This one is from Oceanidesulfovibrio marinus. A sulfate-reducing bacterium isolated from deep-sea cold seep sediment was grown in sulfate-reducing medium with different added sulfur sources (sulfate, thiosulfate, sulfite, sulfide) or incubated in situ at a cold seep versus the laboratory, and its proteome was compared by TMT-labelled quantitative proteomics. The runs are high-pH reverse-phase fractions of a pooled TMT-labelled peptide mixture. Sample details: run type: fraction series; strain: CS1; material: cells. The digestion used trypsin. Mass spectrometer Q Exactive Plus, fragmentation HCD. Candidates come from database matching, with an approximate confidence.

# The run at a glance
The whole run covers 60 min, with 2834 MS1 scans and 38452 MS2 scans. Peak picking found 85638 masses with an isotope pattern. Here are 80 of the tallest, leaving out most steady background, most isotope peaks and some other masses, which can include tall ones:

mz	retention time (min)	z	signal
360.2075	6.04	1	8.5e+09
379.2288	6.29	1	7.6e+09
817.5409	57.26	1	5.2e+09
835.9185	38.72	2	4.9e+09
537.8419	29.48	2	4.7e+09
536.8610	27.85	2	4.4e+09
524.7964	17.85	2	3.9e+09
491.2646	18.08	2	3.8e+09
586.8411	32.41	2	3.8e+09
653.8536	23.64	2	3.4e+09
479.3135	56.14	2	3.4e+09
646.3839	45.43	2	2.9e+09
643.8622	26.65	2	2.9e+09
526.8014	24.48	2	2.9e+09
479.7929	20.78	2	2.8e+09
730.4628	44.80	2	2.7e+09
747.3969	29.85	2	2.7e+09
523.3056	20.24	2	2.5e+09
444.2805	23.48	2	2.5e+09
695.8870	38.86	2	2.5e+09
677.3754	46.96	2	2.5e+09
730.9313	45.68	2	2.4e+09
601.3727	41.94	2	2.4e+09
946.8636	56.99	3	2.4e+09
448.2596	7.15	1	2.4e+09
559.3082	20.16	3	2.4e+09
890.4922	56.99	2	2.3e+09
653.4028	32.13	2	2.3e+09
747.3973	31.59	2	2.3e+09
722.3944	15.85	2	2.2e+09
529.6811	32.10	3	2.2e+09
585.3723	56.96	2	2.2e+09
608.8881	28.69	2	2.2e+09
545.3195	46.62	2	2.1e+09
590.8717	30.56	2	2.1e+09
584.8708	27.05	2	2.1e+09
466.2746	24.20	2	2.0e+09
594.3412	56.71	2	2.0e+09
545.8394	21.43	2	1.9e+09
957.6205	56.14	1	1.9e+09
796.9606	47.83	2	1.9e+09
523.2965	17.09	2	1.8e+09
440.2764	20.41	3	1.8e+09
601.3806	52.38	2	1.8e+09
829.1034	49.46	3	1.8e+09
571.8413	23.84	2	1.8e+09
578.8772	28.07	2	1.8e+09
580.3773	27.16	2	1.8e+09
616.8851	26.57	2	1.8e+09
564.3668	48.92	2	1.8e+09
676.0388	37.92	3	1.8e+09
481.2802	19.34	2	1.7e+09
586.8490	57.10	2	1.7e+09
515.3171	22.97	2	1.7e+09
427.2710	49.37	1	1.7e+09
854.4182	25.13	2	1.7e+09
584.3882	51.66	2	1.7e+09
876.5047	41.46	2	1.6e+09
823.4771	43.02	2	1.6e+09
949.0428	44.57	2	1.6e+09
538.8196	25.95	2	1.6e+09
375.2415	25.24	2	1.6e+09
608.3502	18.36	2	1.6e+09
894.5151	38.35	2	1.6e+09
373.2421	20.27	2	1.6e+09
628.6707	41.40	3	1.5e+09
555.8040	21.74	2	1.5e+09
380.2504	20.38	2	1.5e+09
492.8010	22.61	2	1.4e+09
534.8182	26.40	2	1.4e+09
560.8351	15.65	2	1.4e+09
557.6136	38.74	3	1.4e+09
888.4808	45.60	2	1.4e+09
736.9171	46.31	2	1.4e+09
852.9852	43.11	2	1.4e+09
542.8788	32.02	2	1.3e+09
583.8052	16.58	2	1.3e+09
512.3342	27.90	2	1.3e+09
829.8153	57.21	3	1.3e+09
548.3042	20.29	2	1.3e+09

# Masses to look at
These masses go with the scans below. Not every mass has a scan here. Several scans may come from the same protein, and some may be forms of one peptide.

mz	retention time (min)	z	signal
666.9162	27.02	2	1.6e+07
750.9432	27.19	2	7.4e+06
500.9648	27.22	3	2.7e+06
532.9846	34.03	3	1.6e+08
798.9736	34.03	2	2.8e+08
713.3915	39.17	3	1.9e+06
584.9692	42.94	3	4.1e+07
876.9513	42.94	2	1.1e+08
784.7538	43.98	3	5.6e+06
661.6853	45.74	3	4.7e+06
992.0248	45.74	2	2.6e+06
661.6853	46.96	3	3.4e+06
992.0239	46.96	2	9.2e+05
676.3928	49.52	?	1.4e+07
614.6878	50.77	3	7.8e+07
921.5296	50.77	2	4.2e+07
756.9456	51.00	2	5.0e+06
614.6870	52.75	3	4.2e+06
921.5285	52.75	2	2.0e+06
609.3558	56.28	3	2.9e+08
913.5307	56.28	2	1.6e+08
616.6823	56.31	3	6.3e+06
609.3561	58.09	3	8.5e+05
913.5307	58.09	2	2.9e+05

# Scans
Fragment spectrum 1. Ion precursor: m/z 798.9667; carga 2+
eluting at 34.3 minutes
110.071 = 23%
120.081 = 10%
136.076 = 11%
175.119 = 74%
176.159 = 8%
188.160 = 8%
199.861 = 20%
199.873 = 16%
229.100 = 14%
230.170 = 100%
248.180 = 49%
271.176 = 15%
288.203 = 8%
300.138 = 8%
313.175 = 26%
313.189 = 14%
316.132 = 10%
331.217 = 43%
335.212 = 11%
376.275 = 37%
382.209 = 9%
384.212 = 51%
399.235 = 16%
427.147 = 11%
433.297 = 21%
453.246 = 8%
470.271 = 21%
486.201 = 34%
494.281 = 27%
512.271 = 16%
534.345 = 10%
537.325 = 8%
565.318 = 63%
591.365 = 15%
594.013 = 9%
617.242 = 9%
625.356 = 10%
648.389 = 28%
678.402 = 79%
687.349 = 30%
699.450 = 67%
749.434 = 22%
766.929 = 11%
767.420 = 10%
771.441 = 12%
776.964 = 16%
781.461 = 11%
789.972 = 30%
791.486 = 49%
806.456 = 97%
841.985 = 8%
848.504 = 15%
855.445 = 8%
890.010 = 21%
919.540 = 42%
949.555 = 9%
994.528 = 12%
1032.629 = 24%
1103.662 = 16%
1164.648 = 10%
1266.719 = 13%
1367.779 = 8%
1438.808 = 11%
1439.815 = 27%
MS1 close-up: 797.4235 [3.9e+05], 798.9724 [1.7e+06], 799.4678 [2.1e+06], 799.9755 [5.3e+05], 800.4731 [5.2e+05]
Fragment ions: 136.08 [immonium Y]; 230.17 [whole tag]; 331.22 [b(1)]; 376.28 [y(1)]; 433.30 [y(2)]; 494.28 [b(2)]; 534.35 [y(3)]; 537.33 [a(3)]; 565.32 [b(3)]; 591.37 [y(4)]; 625.36 [y(11)-NH3²⁺]; 648.39 [y(5)]; 678.40 [b(4)]; 749.43 [y(6)]; 789.97 [precursor-H2O²⁺]; 791.49 [b(5)]; 806.46 [y(7)]; 848.50 [b(6)]; 919.54 [y(8)]; 949.56 [b(7)]; 1032.63 [y(9)]; 1103.66 [y(10)]; 1164.65 [b(10)]; 1266.72 [y(11)]
Peptide call: [TMT6plex]-TYALIGTGGTGK[TMT6plex]
How sure: high, 90%

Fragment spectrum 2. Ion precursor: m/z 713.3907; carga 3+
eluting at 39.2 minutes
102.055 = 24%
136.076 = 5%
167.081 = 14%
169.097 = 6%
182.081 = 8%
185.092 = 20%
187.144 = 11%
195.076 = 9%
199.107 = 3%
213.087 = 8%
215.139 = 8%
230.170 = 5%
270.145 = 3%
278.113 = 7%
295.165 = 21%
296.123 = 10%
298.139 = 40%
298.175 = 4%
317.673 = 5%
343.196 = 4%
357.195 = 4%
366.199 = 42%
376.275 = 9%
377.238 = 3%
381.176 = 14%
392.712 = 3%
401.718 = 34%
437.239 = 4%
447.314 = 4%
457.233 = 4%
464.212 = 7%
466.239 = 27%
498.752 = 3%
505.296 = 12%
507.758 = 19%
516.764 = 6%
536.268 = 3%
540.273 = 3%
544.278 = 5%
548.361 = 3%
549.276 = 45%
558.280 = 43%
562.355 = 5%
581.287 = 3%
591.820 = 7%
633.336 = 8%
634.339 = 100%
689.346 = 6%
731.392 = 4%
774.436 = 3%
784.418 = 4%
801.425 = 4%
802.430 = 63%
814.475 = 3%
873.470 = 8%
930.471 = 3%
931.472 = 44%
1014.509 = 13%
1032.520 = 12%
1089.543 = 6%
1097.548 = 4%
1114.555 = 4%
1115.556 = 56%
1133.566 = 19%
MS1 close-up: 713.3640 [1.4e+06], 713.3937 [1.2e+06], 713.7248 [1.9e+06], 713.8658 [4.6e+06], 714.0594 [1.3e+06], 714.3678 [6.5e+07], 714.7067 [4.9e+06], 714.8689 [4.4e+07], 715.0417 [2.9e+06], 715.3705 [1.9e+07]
Fragment ions: 102.06 [immonium E]; 230.17 [whole tag]; 376.28 [y(1)]; 562.36 [y(2)]; 814.48 [b(6)]
Peptide call: [TMT6plex]-RGGSVQPGFANFEWK[TMT6plex]
How sure: low, 60%
Other contenders: something else (low, 40%)
Apparently also in the isolation window: [TMT6plex]-ADC[Carbamidomethyl]ILAIGGGSSM[Oxidation]DTAK[TMT6plex]/3 at m/z 714.37, with 447.31 [y(2)]; 548.36 [y(3)]; 689.35 [b(4)]; 802.43 [b(5)]; 873.47 [b(6)]

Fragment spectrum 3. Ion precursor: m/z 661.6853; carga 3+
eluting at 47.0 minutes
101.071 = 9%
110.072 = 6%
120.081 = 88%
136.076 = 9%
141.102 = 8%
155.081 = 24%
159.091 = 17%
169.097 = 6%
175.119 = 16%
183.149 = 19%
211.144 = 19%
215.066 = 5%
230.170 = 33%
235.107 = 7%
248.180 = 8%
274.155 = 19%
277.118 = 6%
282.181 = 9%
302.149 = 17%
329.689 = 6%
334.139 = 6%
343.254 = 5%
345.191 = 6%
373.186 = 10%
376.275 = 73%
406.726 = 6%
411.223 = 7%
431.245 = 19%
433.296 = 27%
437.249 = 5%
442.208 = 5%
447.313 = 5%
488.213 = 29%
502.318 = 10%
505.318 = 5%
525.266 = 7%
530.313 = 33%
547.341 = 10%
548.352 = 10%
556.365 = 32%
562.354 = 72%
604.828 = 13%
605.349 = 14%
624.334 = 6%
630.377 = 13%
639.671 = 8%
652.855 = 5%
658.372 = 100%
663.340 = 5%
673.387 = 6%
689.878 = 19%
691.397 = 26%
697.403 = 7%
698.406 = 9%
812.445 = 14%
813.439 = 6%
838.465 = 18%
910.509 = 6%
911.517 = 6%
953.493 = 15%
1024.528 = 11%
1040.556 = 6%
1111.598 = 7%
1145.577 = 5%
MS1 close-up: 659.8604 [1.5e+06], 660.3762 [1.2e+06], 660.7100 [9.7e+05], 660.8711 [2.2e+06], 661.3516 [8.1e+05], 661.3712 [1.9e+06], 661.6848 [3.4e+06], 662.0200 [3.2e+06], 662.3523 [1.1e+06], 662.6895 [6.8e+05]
Fragment ions: 101.07 [immonium Q]; 120.08 [immonium F]; 155.08 [internal-PG]; 159.09 [immonium W]; 230.17 [whole tag]; 277.12 [internal-FE]; 302.15 [internal-PGF]; 334.14 [internal-FAN[Deamidated]]; 373.19 [internal-PGFA]; 376.28 [y(1)]; 411.22 [y(4)-NH3²⁺]; 431.25 [b(3)]; 488.21 [internal-PGFAN[Deamidated]]; 502.32 [a(4)]; 530.31 [b(4)]; 562.35 [y(2)]; 630.38 [a(5)]; 658.37 [b(5)]; 663.34 [y(9)²⁺]; 673.39 [y(3)-H2O]; 691.40 [y(3)]; 812.45 [b(7)]; 838.47 [y(4)]; 953.49 [y(5)]; 1024.53 [y(6)]; 1145.58 [b(10)]
Peptide call: [TMT6plex]-GGSVQPGFAN[Deamidated]FEWK[TMT6plex]
How sure: very high, 99%

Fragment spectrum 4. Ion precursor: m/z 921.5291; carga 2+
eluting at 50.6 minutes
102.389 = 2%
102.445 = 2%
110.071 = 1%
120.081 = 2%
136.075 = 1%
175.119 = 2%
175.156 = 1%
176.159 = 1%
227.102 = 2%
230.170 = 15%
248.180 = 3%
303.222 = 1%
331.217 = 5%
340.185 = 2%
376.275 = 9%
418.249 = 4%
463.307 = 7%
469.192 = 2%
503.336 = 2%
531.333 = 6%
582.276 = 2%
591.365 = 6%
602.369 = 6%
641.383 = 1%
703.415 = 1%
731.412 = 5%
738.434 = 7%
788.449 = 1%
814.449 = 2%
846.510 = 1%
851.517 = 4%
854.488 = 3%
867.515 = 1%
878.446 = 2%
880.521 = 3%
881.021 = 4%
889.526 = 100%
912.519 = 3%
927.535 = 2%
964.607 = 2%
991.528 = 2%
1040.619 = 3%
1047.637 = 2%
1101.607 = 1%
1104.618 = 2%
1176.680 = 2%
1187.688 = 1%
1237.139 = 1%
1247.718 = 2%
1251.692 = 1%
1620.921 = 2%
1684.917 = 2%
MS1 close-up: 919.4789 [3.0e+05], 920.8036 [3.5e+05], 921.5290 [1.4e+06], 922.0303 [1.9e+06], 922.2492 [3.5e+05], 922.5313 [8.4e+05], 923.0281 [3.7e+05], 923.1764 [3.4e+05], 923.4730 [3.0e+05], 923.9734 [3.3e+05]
Fragment ions: 120.08 [immonium F]; 230.17 [whole tag]; 303.22 [a(1)]; 331.22 [b(1)]; 376.28 [y(1)]; 418.25 [b(2)]; 463.31 [y(2)]; 503.34 [a(3)]; 531.33 [b(3)]; 591.37 [y(3)]; 602.37 [b(4)]; 703.42 [a(5)]; 731.41 [b(5)]; 738.43 [y(4)]; 814.45 [b(6)-CH4SO]; 851.52 [y(5)]; 878.45 [b(6)]; 889.53 [precursor-CH4SO²⁺]; 912.52 [precursor-H2O²⁺]; 927.54 [b(7)-CH4SO]; 964.61 [y(6)]; 991.53 [b(7)]; 1040.62 [b(8)-CH4SO]; 1047.64 [y(7)-CH4SO]; 1104.62 [b(8)]; 1176.68 [y(8)-CH4SO]; 1187.69 [b(9)-CH4SO]; 1247.72 [y(9)-CH4SO]; 1251.69 [b(9)]
Peptide call: [TMT6plex]-TSLAEM[Oxidation]LLFQSK[TMT6plex]
How sure: very high, 99%

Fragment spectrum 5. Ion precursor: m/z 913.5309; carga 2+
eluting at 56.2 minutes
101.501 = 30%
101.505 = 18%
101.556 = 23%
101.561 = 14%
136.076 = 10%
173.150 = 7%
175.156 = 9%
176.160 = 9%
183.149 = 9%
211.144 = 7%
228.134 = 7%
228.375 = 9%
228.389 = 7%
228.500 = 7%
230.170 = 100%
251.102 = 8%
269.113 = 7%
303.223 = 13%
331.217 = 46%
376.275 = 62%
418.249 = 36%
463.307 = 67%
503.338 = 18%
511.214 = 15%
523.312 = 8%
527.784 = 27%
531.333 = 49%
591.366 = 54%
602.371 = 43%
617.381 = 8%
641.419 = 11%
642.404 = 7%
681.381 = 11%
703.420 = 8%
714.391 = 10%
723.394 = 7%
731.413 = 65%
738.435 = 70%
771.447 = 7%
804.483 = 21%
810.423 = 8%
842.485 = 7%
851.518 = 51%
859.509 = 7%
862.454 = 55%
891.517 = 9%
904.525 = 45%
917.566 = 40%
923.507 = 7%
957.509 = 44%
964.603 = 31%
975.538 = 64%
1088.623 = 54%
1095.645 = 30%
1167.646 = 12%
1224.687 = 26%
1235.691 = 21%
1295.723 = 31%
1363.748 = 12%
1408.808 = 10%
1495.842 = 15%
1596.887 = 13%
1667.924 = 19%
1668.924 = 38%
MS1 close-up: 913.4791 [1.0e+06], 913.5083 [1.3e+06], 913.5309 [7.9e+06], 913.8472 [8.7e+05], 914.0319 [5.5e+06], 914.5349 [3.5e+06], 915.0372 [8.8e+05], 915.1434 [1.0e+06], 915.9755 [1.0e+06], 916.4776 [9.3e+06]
Relative to scan 4, this peptide measures about 16.00 Da lighter. Recurring here: that scan's b(4), b(5), y(1), y(2), y(3), y(4), y(5) and y(6). Moved by the same mass: scan 4's b(6) to 862.45, b(7) to 975.54, b(8) to 1088.62, b(9) to 1235.69.
Fragment ions: 230.17 [whole tag]; 303.22 [a(1)]; 331.22 [b(1)]; 376.28 [y(1)]; 418.25 [b(2)]; 463.31 [y(2)]; 503.34 [a(3)]; 531.33 [b(3)]; 591.37 [y(3)]; 602.37 [b(4)]; 703.42 [a(5)]; 731.41 [b(5)]; 738.44 [y(4)]; 851.52 [y(5)]; 862.45 [b(6)]; 904.53 [precursor-H2O²⁺]; 964.60 [y(6)]; 975.54 [b(7)]; 1088.62 [b(8)]; 1095.65 [y(7)]; 1224.69 [y(8)]; 1235.69 [b(9)]; 1295.72 [y(9)]; 1363.75 [b(10)]; 1408.81 [y(10)]; 1495.84 [y(11)]
Peptide call: [TMT6plex]-TSLAEMLLFQSK[TMT6plex]
How sure: very high, 99%

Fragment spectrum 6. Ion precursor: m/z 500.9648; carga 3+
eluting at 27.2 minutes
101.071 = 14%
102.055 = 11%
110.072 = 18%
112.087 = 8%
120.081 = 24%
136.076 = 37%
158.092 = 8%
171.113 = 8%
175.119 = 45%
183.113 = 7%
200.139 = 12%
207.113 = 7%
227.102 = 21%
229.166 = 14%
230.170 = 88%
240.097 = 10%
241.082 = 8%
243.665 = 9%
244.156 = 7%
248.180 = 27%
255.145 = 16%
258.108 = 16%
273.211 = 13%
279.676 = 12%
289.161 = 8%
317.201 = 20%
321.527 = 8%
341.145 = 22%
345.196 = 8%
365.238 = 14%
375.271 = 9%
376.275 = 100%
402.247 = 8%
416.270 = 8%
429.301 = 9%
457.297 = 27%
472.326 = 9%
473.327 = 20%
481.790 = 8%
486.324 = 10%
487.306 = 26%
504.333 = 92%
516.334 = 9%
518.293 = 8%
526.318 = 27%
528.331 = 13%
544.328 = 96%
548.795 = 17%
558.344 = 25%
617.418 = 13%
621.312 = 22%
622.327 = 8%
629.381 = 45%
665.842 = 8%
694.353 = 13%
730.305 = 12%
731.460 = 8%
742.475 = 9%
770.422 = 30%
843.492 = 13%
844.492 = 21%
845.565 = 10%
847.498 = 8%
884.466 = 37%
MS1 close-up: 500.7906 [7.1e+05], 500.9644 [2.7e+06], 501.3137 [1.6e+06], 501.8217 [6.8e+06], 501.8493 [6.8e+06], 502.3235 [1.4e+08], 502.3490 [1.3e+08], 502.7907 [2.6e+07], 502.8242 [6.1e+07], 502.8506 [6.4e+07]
Fragment ions: 101.07 [immonium Q]; 102.06 [immonium E]; 230.17 [whole tag]; 244.16 [y(2)-NH3²⁺]; 341.15 [internal-PEN]; 376.28 [y(1)]; 429.30 [a(3)]; 457.30 [b(3)]; 486.32 [y(2)-H2O]; 487.31 [y(2)-NH3]; 504.33 [y(2)]; 516.33 [a(4)]; 526.32 [b(4)-H2O]; 544.33 [b(4)]; 617.42 [y(3)]; 731.46 [y(4)]; 770.42 [b(6)]; 884.47 [b(7)]
Peptide call: [TMT6plex]-GGLSPENIQK[TMT6plex]
How sure: very high, 99%

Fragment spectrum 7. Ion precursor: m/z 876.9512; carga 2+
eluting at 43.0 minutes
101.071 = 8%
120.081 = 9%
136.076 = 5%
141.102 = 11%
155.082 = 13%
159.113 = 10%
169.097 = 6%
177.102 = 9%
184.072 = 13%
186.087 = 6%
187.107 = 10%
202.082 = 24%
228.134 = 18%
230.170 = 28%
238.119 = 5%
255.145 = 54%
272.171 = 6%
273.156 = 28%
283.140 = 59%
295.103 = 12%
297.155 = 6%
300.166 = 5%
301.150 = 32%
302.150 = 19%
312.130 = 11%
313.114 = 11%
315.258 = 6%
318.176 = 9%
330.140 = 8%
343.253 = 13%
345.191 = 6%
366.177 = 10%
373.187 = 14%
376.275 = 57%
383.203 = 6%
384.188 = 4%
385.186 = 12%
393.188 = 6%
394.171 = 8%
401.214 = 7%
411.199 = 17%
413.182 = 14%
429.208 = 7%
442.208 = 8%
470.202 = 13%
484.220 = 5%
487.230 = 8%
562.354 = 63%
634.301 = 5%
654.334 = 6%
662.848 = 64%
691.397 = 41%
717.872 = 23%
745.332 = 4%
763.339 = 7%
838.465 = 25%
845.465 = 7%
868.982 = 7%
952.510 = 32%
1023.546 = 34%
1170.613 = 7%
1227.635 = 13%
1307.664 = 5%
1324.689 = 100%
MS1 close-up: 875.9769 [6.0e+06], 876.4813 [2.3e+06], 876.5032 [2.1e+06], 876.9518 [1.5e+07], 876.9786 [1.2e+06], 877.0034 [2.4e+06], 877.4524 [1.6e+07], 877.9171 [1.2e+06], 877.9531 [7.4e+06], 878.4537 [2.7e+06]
Relative to scan 3, this peptide measures about 230.15 Da lighter. The peaks in common include that scan's y(1), y(2), y(3) and y(4).
Fragment ions: 101.07 [immonium Q]; 120.08 [immonium F]; 155.08 [internal-PG]; 159.11 [internal-SV-CO]; 169.10 [internal-SV-H2O]; 184.07 [b(3)-H2O]; 186.09 [internal-AN]; 187.11 [internal-SV]; 202.08 [b(3)]; 228.13 [internal-VQ]; 230.17 [whole tag]; 273.16 [a(4)]; 283.14 [b(4)-H2O]; 301.15 [b(4)]; 302.15 [internal-PGF]; 373.19 [internal-PGFA]; 376.28 [y(1)]; 401.21 [a(5)]; 411.20 [b(5)-H2O]; 429.21 [b(5)]; 487.23 [internal-PGFAN]; 562.35 [y(2)]; 634.30 [internal-PGFANF]; 654.33 [y(9)-NH3²⁺]; 662.85 [y(9)²⁺]; 691.40 [y(3)]; 717.87 [y(10)-H2O²⁺]; 838.47 [y(4)]; 952.51 [y(5)]; 1023.55 [y(6)]; 1170.61 [y(7)]; 1227.64 [y(8)]; 1307.66 [y(9)-NH3]; 1324.69 [y(9)]
Peptide call: GGSVQPGFANFEWK[TMT6plex]
How sure: very high, 99%

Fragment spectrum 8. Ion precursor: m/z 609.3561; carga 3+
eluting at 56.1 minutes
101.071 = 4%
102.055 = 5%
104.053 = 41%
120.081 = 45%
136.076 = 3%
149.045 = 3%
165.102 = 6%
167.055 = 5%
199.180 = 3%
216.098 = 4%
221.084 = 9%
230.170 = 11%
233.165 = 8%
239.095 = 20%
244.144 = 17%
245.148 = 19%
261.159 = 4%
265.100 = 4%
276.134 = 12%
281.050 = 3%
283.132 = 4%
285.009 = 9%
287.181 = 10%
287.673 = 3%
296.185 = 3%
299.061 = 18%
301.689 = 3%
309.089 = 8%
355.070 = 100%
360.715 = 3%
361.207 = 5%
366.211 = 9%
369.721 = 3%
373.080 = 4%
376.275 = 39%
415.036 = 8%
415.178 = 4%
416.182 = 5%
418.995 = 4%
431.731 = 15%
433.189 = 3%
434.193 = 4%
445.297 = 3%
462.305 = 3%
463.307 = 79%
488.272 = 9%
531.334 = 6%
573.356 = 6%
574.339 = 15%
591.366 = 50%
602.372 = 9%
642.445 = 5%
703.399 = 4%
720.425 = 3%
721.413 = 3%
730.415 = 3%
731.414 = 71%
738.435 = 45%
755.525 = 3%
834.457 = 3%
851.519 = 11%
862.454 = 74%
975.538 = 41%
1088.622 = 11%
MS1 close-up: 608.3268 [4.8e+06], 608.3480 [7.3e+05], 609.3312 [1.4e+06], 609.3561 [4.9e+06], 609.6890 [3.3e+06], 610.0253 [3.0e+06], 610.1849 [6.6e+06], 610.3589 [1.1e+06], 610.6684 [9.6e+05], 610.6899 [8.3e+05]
Same neutral mass as scan 5, at another charge and at about the same time. Shared peaks include scan 5's b(6), b(7), b(8), y(1), y(2), y(3), y(4) and y(5).
Fragment ions: 101.07 [immonium Q]; 102.06 [immonium E]; 104.05 [immonium M]; 120.08 [immonium F]; 216.10 [internal-QS]; 230.17 [whole tag]; 233.17 [internal-LF-CO]; 261.16 [internal-LF]; 276.13 [internal-FQ]; 287.18 [y(3)-H2O²⁺]; 287.67 [y(3)-NH3²⁺]; 296.19 [y(3)²⁺]; 360.72 [y(4)-H2O²⁺]; 361.21 [y(4)-NH3²⁺]; 369.72 [y(4)²⁺]; 376.28 [y(1)]; 445.30 [y(2)-H2O]; 463.31 [y(2)]; 531.33 [b(3)]; 573.36 [y(3)-H2O]; 574.34 [y(3)-NH3]; 591.37 [y(3)]; 602.37 [b(4)]; 720.43 [y(4)-H2O]; 721.41 [y(4)-NH3]; 731.41 [b(5)]; 738.44 [y(4)]; 834.46 [a(6)]; 851.52 [y(5)]; 862.45 [b(6)]; 975.54 [b(7)]; 1088.62 [b(8)]
Peptide call: [TMT6plex]-TSLAEMLLFQSK[TMT6plex]
How sure: very high, 99%

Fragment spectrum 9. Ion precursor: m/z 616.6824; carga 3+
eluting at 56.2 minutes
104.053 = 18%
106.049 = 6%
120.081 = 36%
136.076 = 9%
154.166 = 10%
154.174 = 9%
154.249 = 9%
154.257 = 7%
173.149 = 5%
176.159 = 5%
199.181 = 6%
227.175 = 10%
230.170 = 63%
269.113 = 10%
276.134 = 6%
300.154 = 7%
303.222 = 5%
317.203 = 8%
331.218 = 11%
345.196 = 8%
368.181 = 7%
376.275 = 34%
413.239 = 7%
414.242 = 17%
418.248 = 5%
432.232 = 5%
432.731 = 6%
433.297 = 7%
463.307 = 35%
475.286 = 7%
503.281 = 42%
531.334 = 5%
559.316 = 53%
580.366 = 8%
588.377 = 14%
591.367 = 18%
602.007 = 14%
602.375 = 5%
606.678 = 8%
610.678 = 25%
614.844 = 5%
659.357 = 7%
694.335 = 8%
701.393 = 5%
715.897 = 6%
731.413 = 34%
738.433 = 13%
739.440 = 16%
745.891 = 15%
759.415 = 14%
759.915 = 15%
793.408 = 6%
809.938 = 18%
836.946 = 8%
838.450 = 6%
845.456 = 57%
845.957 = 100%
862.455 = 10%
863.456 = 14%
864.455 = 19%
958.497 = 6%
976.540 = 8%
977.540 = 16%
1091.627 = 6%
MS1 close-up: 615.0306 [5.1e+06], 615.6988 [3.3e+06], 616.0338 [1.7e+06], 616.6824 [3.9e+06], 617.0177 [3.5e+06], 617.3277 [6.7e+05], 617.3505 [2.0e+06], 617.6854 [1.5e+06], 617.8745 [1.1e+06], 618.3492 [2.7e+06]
Fragment ions: no ion series assigned
Peptide call: unidentified

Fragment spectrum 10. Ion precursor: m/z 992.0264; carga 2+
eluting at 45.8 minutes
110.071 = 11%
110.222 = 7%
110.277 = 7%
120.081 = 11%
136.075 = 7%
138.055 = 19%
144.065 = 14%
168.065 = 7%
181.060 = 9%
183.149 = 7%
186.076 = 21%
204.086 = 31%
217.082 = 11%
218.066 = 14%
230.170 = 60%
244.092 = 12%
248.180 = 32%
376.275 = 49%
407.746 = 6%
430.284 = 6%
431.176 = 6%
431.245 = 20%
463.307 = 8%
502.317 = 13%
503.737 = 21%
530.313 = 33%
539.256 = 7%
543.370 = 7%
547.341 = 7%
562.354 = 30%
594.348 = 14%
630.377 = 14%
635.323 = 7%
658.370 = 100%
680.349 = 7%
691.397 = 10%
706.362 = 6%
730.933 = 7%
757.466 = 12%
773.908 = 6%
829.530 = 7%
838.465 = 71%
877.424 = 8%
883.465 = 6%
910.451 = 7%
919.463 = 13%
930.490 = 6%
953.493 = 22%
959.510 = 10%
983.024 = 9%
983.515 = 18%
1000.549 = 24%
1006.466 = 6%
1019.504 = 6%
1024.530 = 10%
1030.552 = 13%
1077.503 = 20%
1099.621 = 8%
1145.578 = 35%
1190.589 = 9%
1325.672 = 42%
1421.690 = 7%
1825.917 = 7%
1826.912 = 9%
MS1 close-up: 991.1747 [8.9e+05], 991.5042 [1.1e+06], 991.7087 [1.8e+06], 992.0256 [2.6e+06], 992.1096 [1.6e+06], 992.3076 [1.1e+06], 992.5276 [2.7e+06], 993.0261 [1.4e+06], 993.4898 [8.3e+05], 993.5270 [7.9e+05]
Same neutral mass as scan 3, in a different charge state. The peaks in common include scan 3's b(5), b(10), y(1), y(2), y(3), y(4), y(5) and y(6).
Fragment ions: 120.08 [immonium F]; 230.17 [whole tag]; 376.28 [y(1)]; 431.25 [b(3)]; 502.32 [a(4)]; 530.31 [b(4)]; 562.35 [y(2)]; 630.38 [a(5)]; 658.37 [b(5)]; 691.40 [y(3)]; 838.47 [y(4)]; 953.49 [y(5)]; 959.51 [b(8)]; 983.02 [precursor-H2O²⁺]; 983.52 [precursor-NH3²⁺]; 1024.53 [y(6)]; 1030.55 [b(9)]; 1145.58 [b(10)]; 1325.67 [y(9)]; 1421.69 [b(12)]
Peptide call: [TMT6plex]-GGSVQPGFAN[Deamidated]FEWK[TMT6plex]
How sure: very high, 99%

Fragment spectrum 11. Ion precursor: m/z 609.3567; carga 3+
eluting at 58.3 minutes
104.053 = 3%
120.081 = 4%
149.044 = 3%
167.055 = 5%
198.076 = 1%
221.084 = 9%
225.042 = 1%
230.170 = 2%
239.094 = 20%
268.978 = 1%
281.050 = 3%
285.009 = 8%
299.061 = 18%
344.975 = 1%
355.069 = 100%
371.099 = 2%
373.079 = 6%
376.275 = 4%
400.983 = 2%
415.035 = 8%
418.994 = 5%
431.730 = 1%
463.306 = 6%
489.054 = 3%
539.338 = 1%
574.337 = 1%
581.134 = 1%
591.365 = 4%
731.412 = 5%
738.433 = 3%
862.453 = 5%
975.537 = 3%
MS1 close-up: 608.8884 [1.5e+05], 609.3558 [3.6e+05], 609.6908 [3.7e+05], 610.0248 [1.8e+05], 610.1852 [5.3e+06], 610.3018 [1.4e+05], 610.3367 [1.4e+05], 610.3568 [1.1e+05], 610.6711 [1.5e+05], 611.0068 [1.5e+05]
The same neutral mass as scan 5, in a different charge state, but 2 min later. Recurring here: that scan's b(5), b(6), b(7), y(1), y(2), y(3) and y(4).
Fragment ions: 104.05 [immonium M]; 120.08 [immonium F]; 230.17 [whole tag]; 376.28 [y(1)]; 463.31 [y(2)]; 574.34 [y(3)-NH3]; 591.37 [y(3)]; 731.41 [b(5)]; 738.43 [y(4)]; 862.45 [b(6)]; 975.54 [b(7)]
Peptide call: [TMT6plex]-TSLAEMLLFQSK[TMT6plex]
How sure: very high, 99%

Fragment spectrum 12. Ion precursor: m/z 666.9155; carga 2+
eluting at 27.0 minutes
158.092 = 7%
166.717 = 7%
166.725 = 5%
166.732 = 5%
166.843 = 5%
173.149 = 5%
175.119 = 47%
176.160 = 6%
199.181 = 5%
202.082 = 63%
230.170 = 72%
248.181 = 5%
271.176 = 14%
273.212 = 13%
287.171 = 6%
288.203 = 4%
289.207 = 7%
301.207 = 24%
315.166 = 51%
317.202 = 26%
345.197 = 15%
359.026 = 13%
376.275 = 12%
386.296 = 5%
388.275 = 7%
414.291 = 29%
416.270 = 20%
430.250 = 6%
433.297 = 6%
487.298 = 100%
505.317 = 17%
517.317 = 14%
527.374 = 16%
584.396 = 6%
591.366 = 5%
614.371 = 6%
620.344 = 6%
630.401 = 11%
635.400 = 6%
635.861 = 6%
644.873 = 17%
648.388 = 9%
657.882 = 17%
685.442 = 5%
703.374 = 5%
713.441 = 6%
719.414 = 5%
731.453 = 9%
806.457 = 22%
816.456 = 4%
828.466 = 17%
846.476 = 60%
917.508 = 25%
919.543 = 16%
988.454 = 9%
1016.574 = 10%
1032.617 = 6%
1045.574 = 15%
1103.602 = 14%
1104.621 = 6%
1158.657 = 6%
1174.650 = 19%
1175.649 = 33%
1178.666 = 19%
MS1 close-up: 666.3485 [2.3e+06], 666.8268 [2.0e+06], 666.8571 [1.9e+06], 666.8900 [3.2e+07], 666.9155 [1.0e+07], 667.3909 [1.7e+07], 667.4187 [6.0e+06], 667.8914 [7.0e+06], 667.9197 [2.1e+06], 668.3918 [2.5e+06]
Against scan 1, the neutral mass is about 264.10 Da lighter. The peaks in common include that scan's y(1), y(2), y(4), y(5), y(7), y(8) and y(9). Moved by the same mass: that scan's b(3) to 301.21 (b(1) here), b(4) to 414.29 (b(2) here), b(5) to 527.37 (b(3) here), b(6) to 584.40 (b(4) here), b(7) to 685.44 (b(5) here).
Fragment ions: 230.17 [whole tag]; 273.21 [a(1)]; 301.21 [b(1)]; 376.28 [y(1)]; 386.30 [a(2)]; 414.29 [b(2)]; 416.27 [y(2)-NH3]; 433.30 [y(2)]; 517.32 [y(3)-NH3]; 527.37 [b(3)]; 584.40 [b(4)]; 591.37 [y(4)]; 648.39 [y(5)]; 685.44 [b(5)]; 806.46 [y(7)]; 919.54 [y(8)]; 1032.62 [y(9)]
Peptide call: [TMT6plex]-ALIGTGGTGK[TMT6plex]
How sure: very high, 99%

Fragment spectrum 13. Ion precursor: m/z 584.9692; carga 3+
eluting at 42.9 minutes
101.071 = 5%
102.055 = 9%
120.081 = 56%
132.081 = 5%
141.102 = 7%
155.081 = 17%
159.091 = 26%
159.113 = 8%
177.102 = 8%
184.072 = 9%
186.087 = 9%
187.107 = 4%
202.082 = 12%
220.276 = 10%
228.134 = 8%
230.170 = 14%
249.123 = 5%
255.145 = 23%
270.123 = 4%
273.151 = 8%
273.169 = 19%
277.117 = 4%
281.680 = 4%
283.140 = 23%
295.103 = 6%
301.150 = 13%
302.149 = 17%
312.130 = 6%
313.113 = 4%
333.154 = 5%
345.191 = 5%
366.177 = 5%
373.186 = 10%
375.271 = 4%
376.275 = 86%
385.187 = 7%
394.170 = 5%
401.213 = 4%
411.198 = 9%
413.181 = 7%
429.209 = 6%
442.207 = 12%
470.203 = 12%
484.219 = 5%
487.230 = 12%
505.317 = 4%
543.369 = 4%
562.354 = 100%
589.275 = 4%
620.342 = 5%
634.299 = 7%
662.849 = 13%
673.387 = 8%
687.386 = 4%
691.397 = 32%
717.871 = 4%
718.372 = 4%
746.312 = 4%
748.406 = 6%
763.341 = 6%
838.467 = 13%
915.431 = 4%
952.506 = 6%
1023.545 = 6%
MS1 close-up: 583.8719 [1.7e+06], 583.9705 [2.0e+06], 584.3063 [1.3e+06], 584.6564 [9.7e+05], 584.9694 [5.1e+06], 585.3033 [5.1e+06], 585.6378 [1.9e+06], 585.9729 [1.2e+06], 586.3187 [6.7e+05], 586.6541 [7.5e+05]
The same neutral mass as scan 7, at another charge and at about the same time. Shared peaks include that scan's b(5), y(1), y(2), y(3), y(4), y(5), y(6) and y(9)²⁺.
Fragment ions: 101.07 [immonium Q]; 102.06 [immonium E]; 120.08 [immonium F]; 155.08 [internal-PG]; 159.09 [immonium W]; 159.11 [internal-SV-CO]; 184.07 [b(3)-H2O]; 186.09 [internal-AN]; 187.11 [internal-SV]; 202.08 [b(3)]; 228.13 [internal-VQ]; 230.17 [whole tag]; 249.12 [internal-FE-CO]; 273.17 [y(2)-NH3²⁺]; 277.12 [internal-FE]; 281.68 [y(2)²⁺]; 283.14 [b(4)-H2O]; 301.15 [b(4)]; 302.15 [internal-PGF]; 333.15 [internal-FAN]; 373.19 [internal-PGFA]; 376.28 [y(1)]; 401.21 [a(5)]; 411.20 [b(5)-H2O]; 429.21 [b(5)]; 487.23 [internal-PGFAN]; 562.35 [y(2)]; 634.30 [internal-PGFANF]; 662.85 [y(9)²⁺]; 673.39 [y(3)-H2O]; 691.40 [y(3)]; 717.87 [y(10)-H2O²⁺]; 718.37 [y(10)-H2O²⁺ 13C]; 838.47 [y(4)]; 915.43 [b(10)]; 952.51 [y(5)]; 1023.55 [y(6)]
Peptide call: GGSVQPGFANFEWK[TMT6plex]
How sure: very high, 99%

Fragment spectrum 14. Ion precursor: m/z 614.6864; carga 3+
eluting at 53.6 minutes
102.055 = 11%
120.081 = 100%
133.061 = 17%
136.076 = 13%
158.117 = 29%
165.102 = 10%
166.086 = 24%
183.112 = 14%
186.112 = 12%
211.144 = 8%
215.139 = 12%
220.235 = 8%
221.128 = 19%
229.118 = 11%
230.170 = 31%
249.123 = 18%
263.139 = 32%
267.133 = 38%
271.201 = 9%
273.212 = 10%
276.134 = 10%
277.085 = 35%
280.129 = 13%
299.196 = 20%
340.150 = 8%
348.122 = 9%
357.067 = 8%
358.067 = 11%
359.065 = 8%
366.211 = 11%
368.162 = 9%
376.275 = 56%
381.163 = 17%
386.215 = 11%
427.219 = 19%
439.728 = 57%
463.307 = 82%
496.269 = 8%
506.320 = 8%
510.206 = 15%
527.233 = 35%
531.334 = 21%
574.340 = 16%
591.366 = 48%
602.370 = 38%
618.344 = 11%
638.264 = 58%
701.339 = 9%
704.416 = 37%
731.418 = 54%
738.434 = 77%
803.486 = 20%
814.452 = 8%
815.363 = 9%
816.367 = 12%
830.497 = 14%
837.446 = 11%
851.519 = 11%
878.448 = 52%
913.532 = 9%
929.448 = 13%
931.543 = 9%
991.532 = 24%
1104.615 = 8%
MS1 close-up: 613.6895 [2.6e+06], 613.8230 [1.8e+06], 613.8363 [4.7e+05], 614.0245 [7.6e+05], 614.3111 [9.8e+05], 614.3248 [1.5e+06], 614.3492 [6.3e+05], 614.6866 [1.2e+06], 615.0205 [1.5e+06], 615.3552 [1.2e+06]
Same neutral mass as scan 4, in a different charge state, but 3 min later. Recurring here: that scan's b(6), b(7), b(8), y(1), y(2), y(3), y(4) and y(5).
Fragment ions: 102.06 [immonium E]; 120.08 [immonium F]; 230.17 [whole tag]; 276.13 [internal-FQ]; 277.09 [internal-EM[Oxidation]]; 348.12 [internal-AEM[Oxidation]]; 376.28 [y(1)]; 463.31 [y(2)]; 531.33 [b(3)]; 574.34 [y(3)-NH3]; 591.37 [y(3)]; 602.37 [b(4)]; 731.42 [b(5)]; 738.43 [y(4)]; 814.45 [b(6)-CH4SO]; 851.52 [y(5)]; 878.45 [b(6)]; 991.53 [b(7)]; 1104.62 [b(8)]
Peptide call: [TMT6plex]-TSLAEM[Oxidation]LLFQSK[TMT6plex]
How sure: very high, 99%

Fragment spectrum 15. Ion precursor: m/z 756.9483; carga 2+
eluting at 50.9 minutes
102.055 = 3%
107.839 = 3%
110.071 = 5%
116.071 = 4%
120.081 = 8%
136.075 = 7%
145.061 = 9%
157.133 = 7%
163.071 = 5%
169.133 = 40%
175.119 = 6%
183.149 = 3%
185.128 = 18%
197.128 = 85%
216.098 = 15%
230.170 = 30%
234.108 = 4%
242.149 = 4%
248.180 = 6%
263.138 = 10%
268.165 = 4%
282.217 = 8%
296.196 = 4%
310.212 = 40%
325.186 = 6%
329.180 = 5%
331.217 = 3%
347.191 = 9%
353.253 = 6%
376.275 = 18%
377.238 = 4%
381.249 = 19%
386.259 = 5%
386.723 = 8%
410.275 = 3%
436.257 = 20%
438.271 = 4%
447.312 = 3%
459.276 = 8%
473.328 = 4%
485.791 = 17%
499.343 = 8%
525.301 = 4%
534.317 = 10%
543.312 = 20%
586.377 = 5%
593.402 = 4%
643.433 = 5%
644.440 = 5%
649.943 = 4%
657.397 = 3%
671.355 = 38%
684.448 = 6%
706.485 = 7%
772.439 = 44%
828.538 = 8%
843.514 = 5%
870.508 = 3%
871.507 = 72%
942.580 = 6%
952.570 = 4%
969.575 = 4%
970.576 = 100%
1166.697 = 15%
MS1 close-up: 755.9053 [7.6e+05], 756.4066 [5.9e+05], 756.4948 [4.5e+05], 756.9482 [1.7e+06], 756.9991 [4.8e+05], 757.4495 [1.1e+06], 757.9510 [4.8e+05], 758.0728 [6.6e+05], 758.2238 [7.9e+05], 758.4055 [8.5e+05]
Fragment ions: 102.06 [immonium E]; 145.06 [y(2)-H2O]; 163.07 [y(2)]; 216.10 [y(3)-H2O]; 230.17 [whole tag]; 234.11 [y(3)]; 242.15 [internal-IAG]; 296.20 [internal-VVP]; 310.21 [internal-PVI]; 329.18 [y(4)-H2O]; 347.19 [y(4)]; 381.25 [internal-PVIA]; 386.26 [b(2)]; 438.27 [internal-PVIAG]; 499.34 [b(3)]; 525.30 [y(6)-H2O]; 543.31 [y(6)]; 586.38 [b(4)]; 772.44 [b(6)]; 843.51 [a(7)]; 871.51 [b(7)]; 942.58 [a(8)]; 952.57 [b(8)-H2O]; 970.58 [b(8)]; 1166.70 [b(10)]
Peptide call: [TMT6plex]-GVLSGEVVPVIAGS
How sure: very high, 99%

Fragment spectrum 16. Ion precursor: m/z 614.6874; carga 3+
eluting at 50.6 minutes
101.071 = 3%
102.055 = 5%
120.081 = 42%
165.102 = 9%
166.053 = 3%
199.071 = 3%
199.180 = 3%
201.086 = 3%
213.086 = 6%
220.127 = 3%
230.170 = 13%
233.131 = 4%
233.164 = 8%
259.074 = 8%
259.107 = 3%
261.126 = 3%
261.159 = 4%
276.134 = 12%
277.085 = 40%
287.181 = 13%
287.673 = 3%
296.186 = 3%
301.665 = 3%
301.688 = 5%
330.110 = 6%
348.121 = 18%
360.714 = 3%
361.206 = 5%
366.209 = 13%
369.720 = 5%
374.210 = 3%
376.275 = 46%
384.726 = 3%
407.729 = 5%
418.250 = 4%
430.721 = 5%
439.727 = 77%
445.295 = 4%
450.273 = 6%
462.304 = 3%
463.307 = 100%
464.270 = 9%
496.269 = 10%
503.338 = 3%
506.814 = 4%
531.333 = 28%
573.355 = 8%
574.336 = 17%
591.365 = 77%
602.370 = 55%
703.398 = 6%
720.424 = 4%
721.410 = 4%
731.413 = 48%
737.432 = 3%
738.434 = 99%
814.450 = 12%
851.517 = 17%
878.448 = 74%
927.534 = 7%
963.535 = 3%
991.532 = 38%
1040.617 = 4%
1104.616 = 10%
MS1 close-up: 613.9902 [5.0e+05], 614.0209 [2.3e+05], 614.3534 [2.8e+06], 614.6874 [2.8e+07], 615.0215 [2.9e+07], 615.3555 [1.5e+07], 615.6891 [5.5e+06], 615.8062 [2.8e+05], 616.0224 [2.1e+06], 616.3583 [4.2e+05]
The same precursor as scan 14, but 3 min earlier. Shared peaks include that scan's b(6), b(7), b(8), y(1), y(2), y(3), y(4) and y(5).
Fragment ions: 101.07 [immonium Q]; 102.06 [immonium E]; 120.08 [immonium F]; 201.09 [internal-AE]; 230.17 [whole tag]; 233.13 [internal-M[Oxidation]L-CO]; 233.16 [internal-LF-CO]; 259.07 [internal-EM[Oxidation]-H2O]; 261.13 [internal-M[Oxidation]L]; 261.16 [internal-LF]; 276.13 [internal-FQ]; 277.09 [internal-EM[Oxidation]]; 287.18 [y(3)-H2O²⁺]; 287.67 [y(3)-NH3²⁺]; 296.19 [y(3)²⁺]; 330.11 [internal-AEM[Oxidation]-H2O]; 348.12 [internal-AEM[Oxidation]]; 360.71 [y(4)-H2O²⁺]; 361.21 [y(4)-NH3²⁺]; 369.72 [y(4)²⁺]; 374.21 [internal-M[Oxidation]LL]; 376.28 [y(1)]; 418.25 [b(2)]; 445.30 [y(2)-H2O]; 463.31 [y(2)]; 503.34 [a(3)]; 531.33 [b(3)]; 573.36 [y(3)-H2O]; 574.34 [y(3)-NH3]; 591.37 [y(3)]; 602.37 [b(4)]; 720.42 [y(4)-H2O]; 721.41 [y(4)-NH3]; 731.41 [b(5)]; 738.43 [y(4)]; 814.45 [b(6)-CH4SO]; 851.52 [y(5)]; 878.45 [b(6)]; 927.53 [b(7)-CH4SO]; 963.54 [a(7)]; 991.53 [b(7)]; 1040.62 [b(8)-CH4SO]; 1104.62 [b(8)]
Peptide call: [TMT6plex]-TSLAEM[Oxidation]LLFQSK[TMT6plex]
How sure: very high, 99%

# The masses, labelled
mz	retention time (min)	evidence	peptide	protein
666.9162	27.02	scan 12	[TMT6plex]-ALIGTGGTGK[TMT6plex]	fusA
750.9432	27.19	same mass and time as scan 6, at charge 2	[TMT6plex]-GGLSPENIQK[TMT6plex]	fusA
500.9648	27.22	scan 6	[TMT6plex]-GGLSPENIQK[TMT6plex]	fusA
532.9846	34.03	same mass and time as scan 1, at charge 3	[TMT6plex]-TYALIGTGGTGK[TMT6plex]	fusA
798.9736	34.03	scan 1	[TMT6plex]-TYALIGTGGTGK[TMT6plex]	fusA
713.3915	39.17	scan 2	[TMT6plex]-RGGSVQPGFANFEWK[TMT6plex] (uncertain)	fusA, if the peptide is right
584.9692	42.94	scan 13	GGSVQPGFANFEWK[TMT6plex]	fusA
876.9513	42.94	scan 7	GGSVQPGFANFEWK[TMT6plex]	fusA
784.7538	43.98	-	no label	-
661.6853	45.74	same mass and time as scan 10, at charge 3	[TMT6plex]-GGSVQPGFAN[Deamidated]FEWK[TMT6plex]	fusA
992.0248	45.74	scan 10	[TMT6plex]-GGSVQPGFAN[Deamidated]FEWK[TMT6plex]	fusA
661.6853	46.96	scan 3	[TMT6plex]-GGSVQPGFAN[Deamidated]FEWK[TMT6plex]	fusA
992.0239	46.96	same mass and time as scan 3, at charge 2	[TMT6plex]-GGSVQPGFAN[Deamidated]FEWK[TMT6plex]	fusA
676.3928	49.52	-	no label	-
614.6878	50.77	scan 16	[TMT6plex]-TSLAEM[Oxidation]LLFQSK[TMT6plex]	fusA
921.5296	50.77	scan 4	[TMT6plex]-TSLAEM[Oxidation]LLFQSK[TMT6plex]	fusA
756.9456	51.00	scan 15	[TMT6plex]-GVLSGEVVPVIAGS	fusA
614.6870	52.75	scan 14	[TMT6plex]-TSLAEM[Oxidation]LLFQSK[TMT6plex]	fusA
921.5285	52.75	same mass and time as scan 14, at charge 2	[TMT6plex]-TSLAEM[Oxidation]LLFQSK[TMT6plex]	fusA
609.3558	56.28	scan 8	[TMT6plex]-TSLAEMLLFQSK[TMT6plex]	fusA
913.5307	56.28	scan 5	[TMT6plex]-TSLAEMLLFQSK[TMT6plex]	fusA
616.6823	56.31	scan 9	no label	-
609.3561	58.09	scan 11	[TMT6plex]-TSLAEMLLFQSK[TMT6plex]	fusA
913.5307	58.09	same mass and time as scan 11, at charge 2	[TMT6plex]-TSLAEMLLFQSK[TMT6plex]	fusA

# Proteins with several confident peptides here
- Scans 1, 3, 4, 5, 6, 7, 8, 10, 11, 12, 13, 14, 15 and 16: 6 peptides of Elongation factor G (fusA, A0A6P1ZPD8). These scans cover residues 10-33, 58-71, 229-238 and 243-256 of its 686 residues. Scan 2 may belong here too.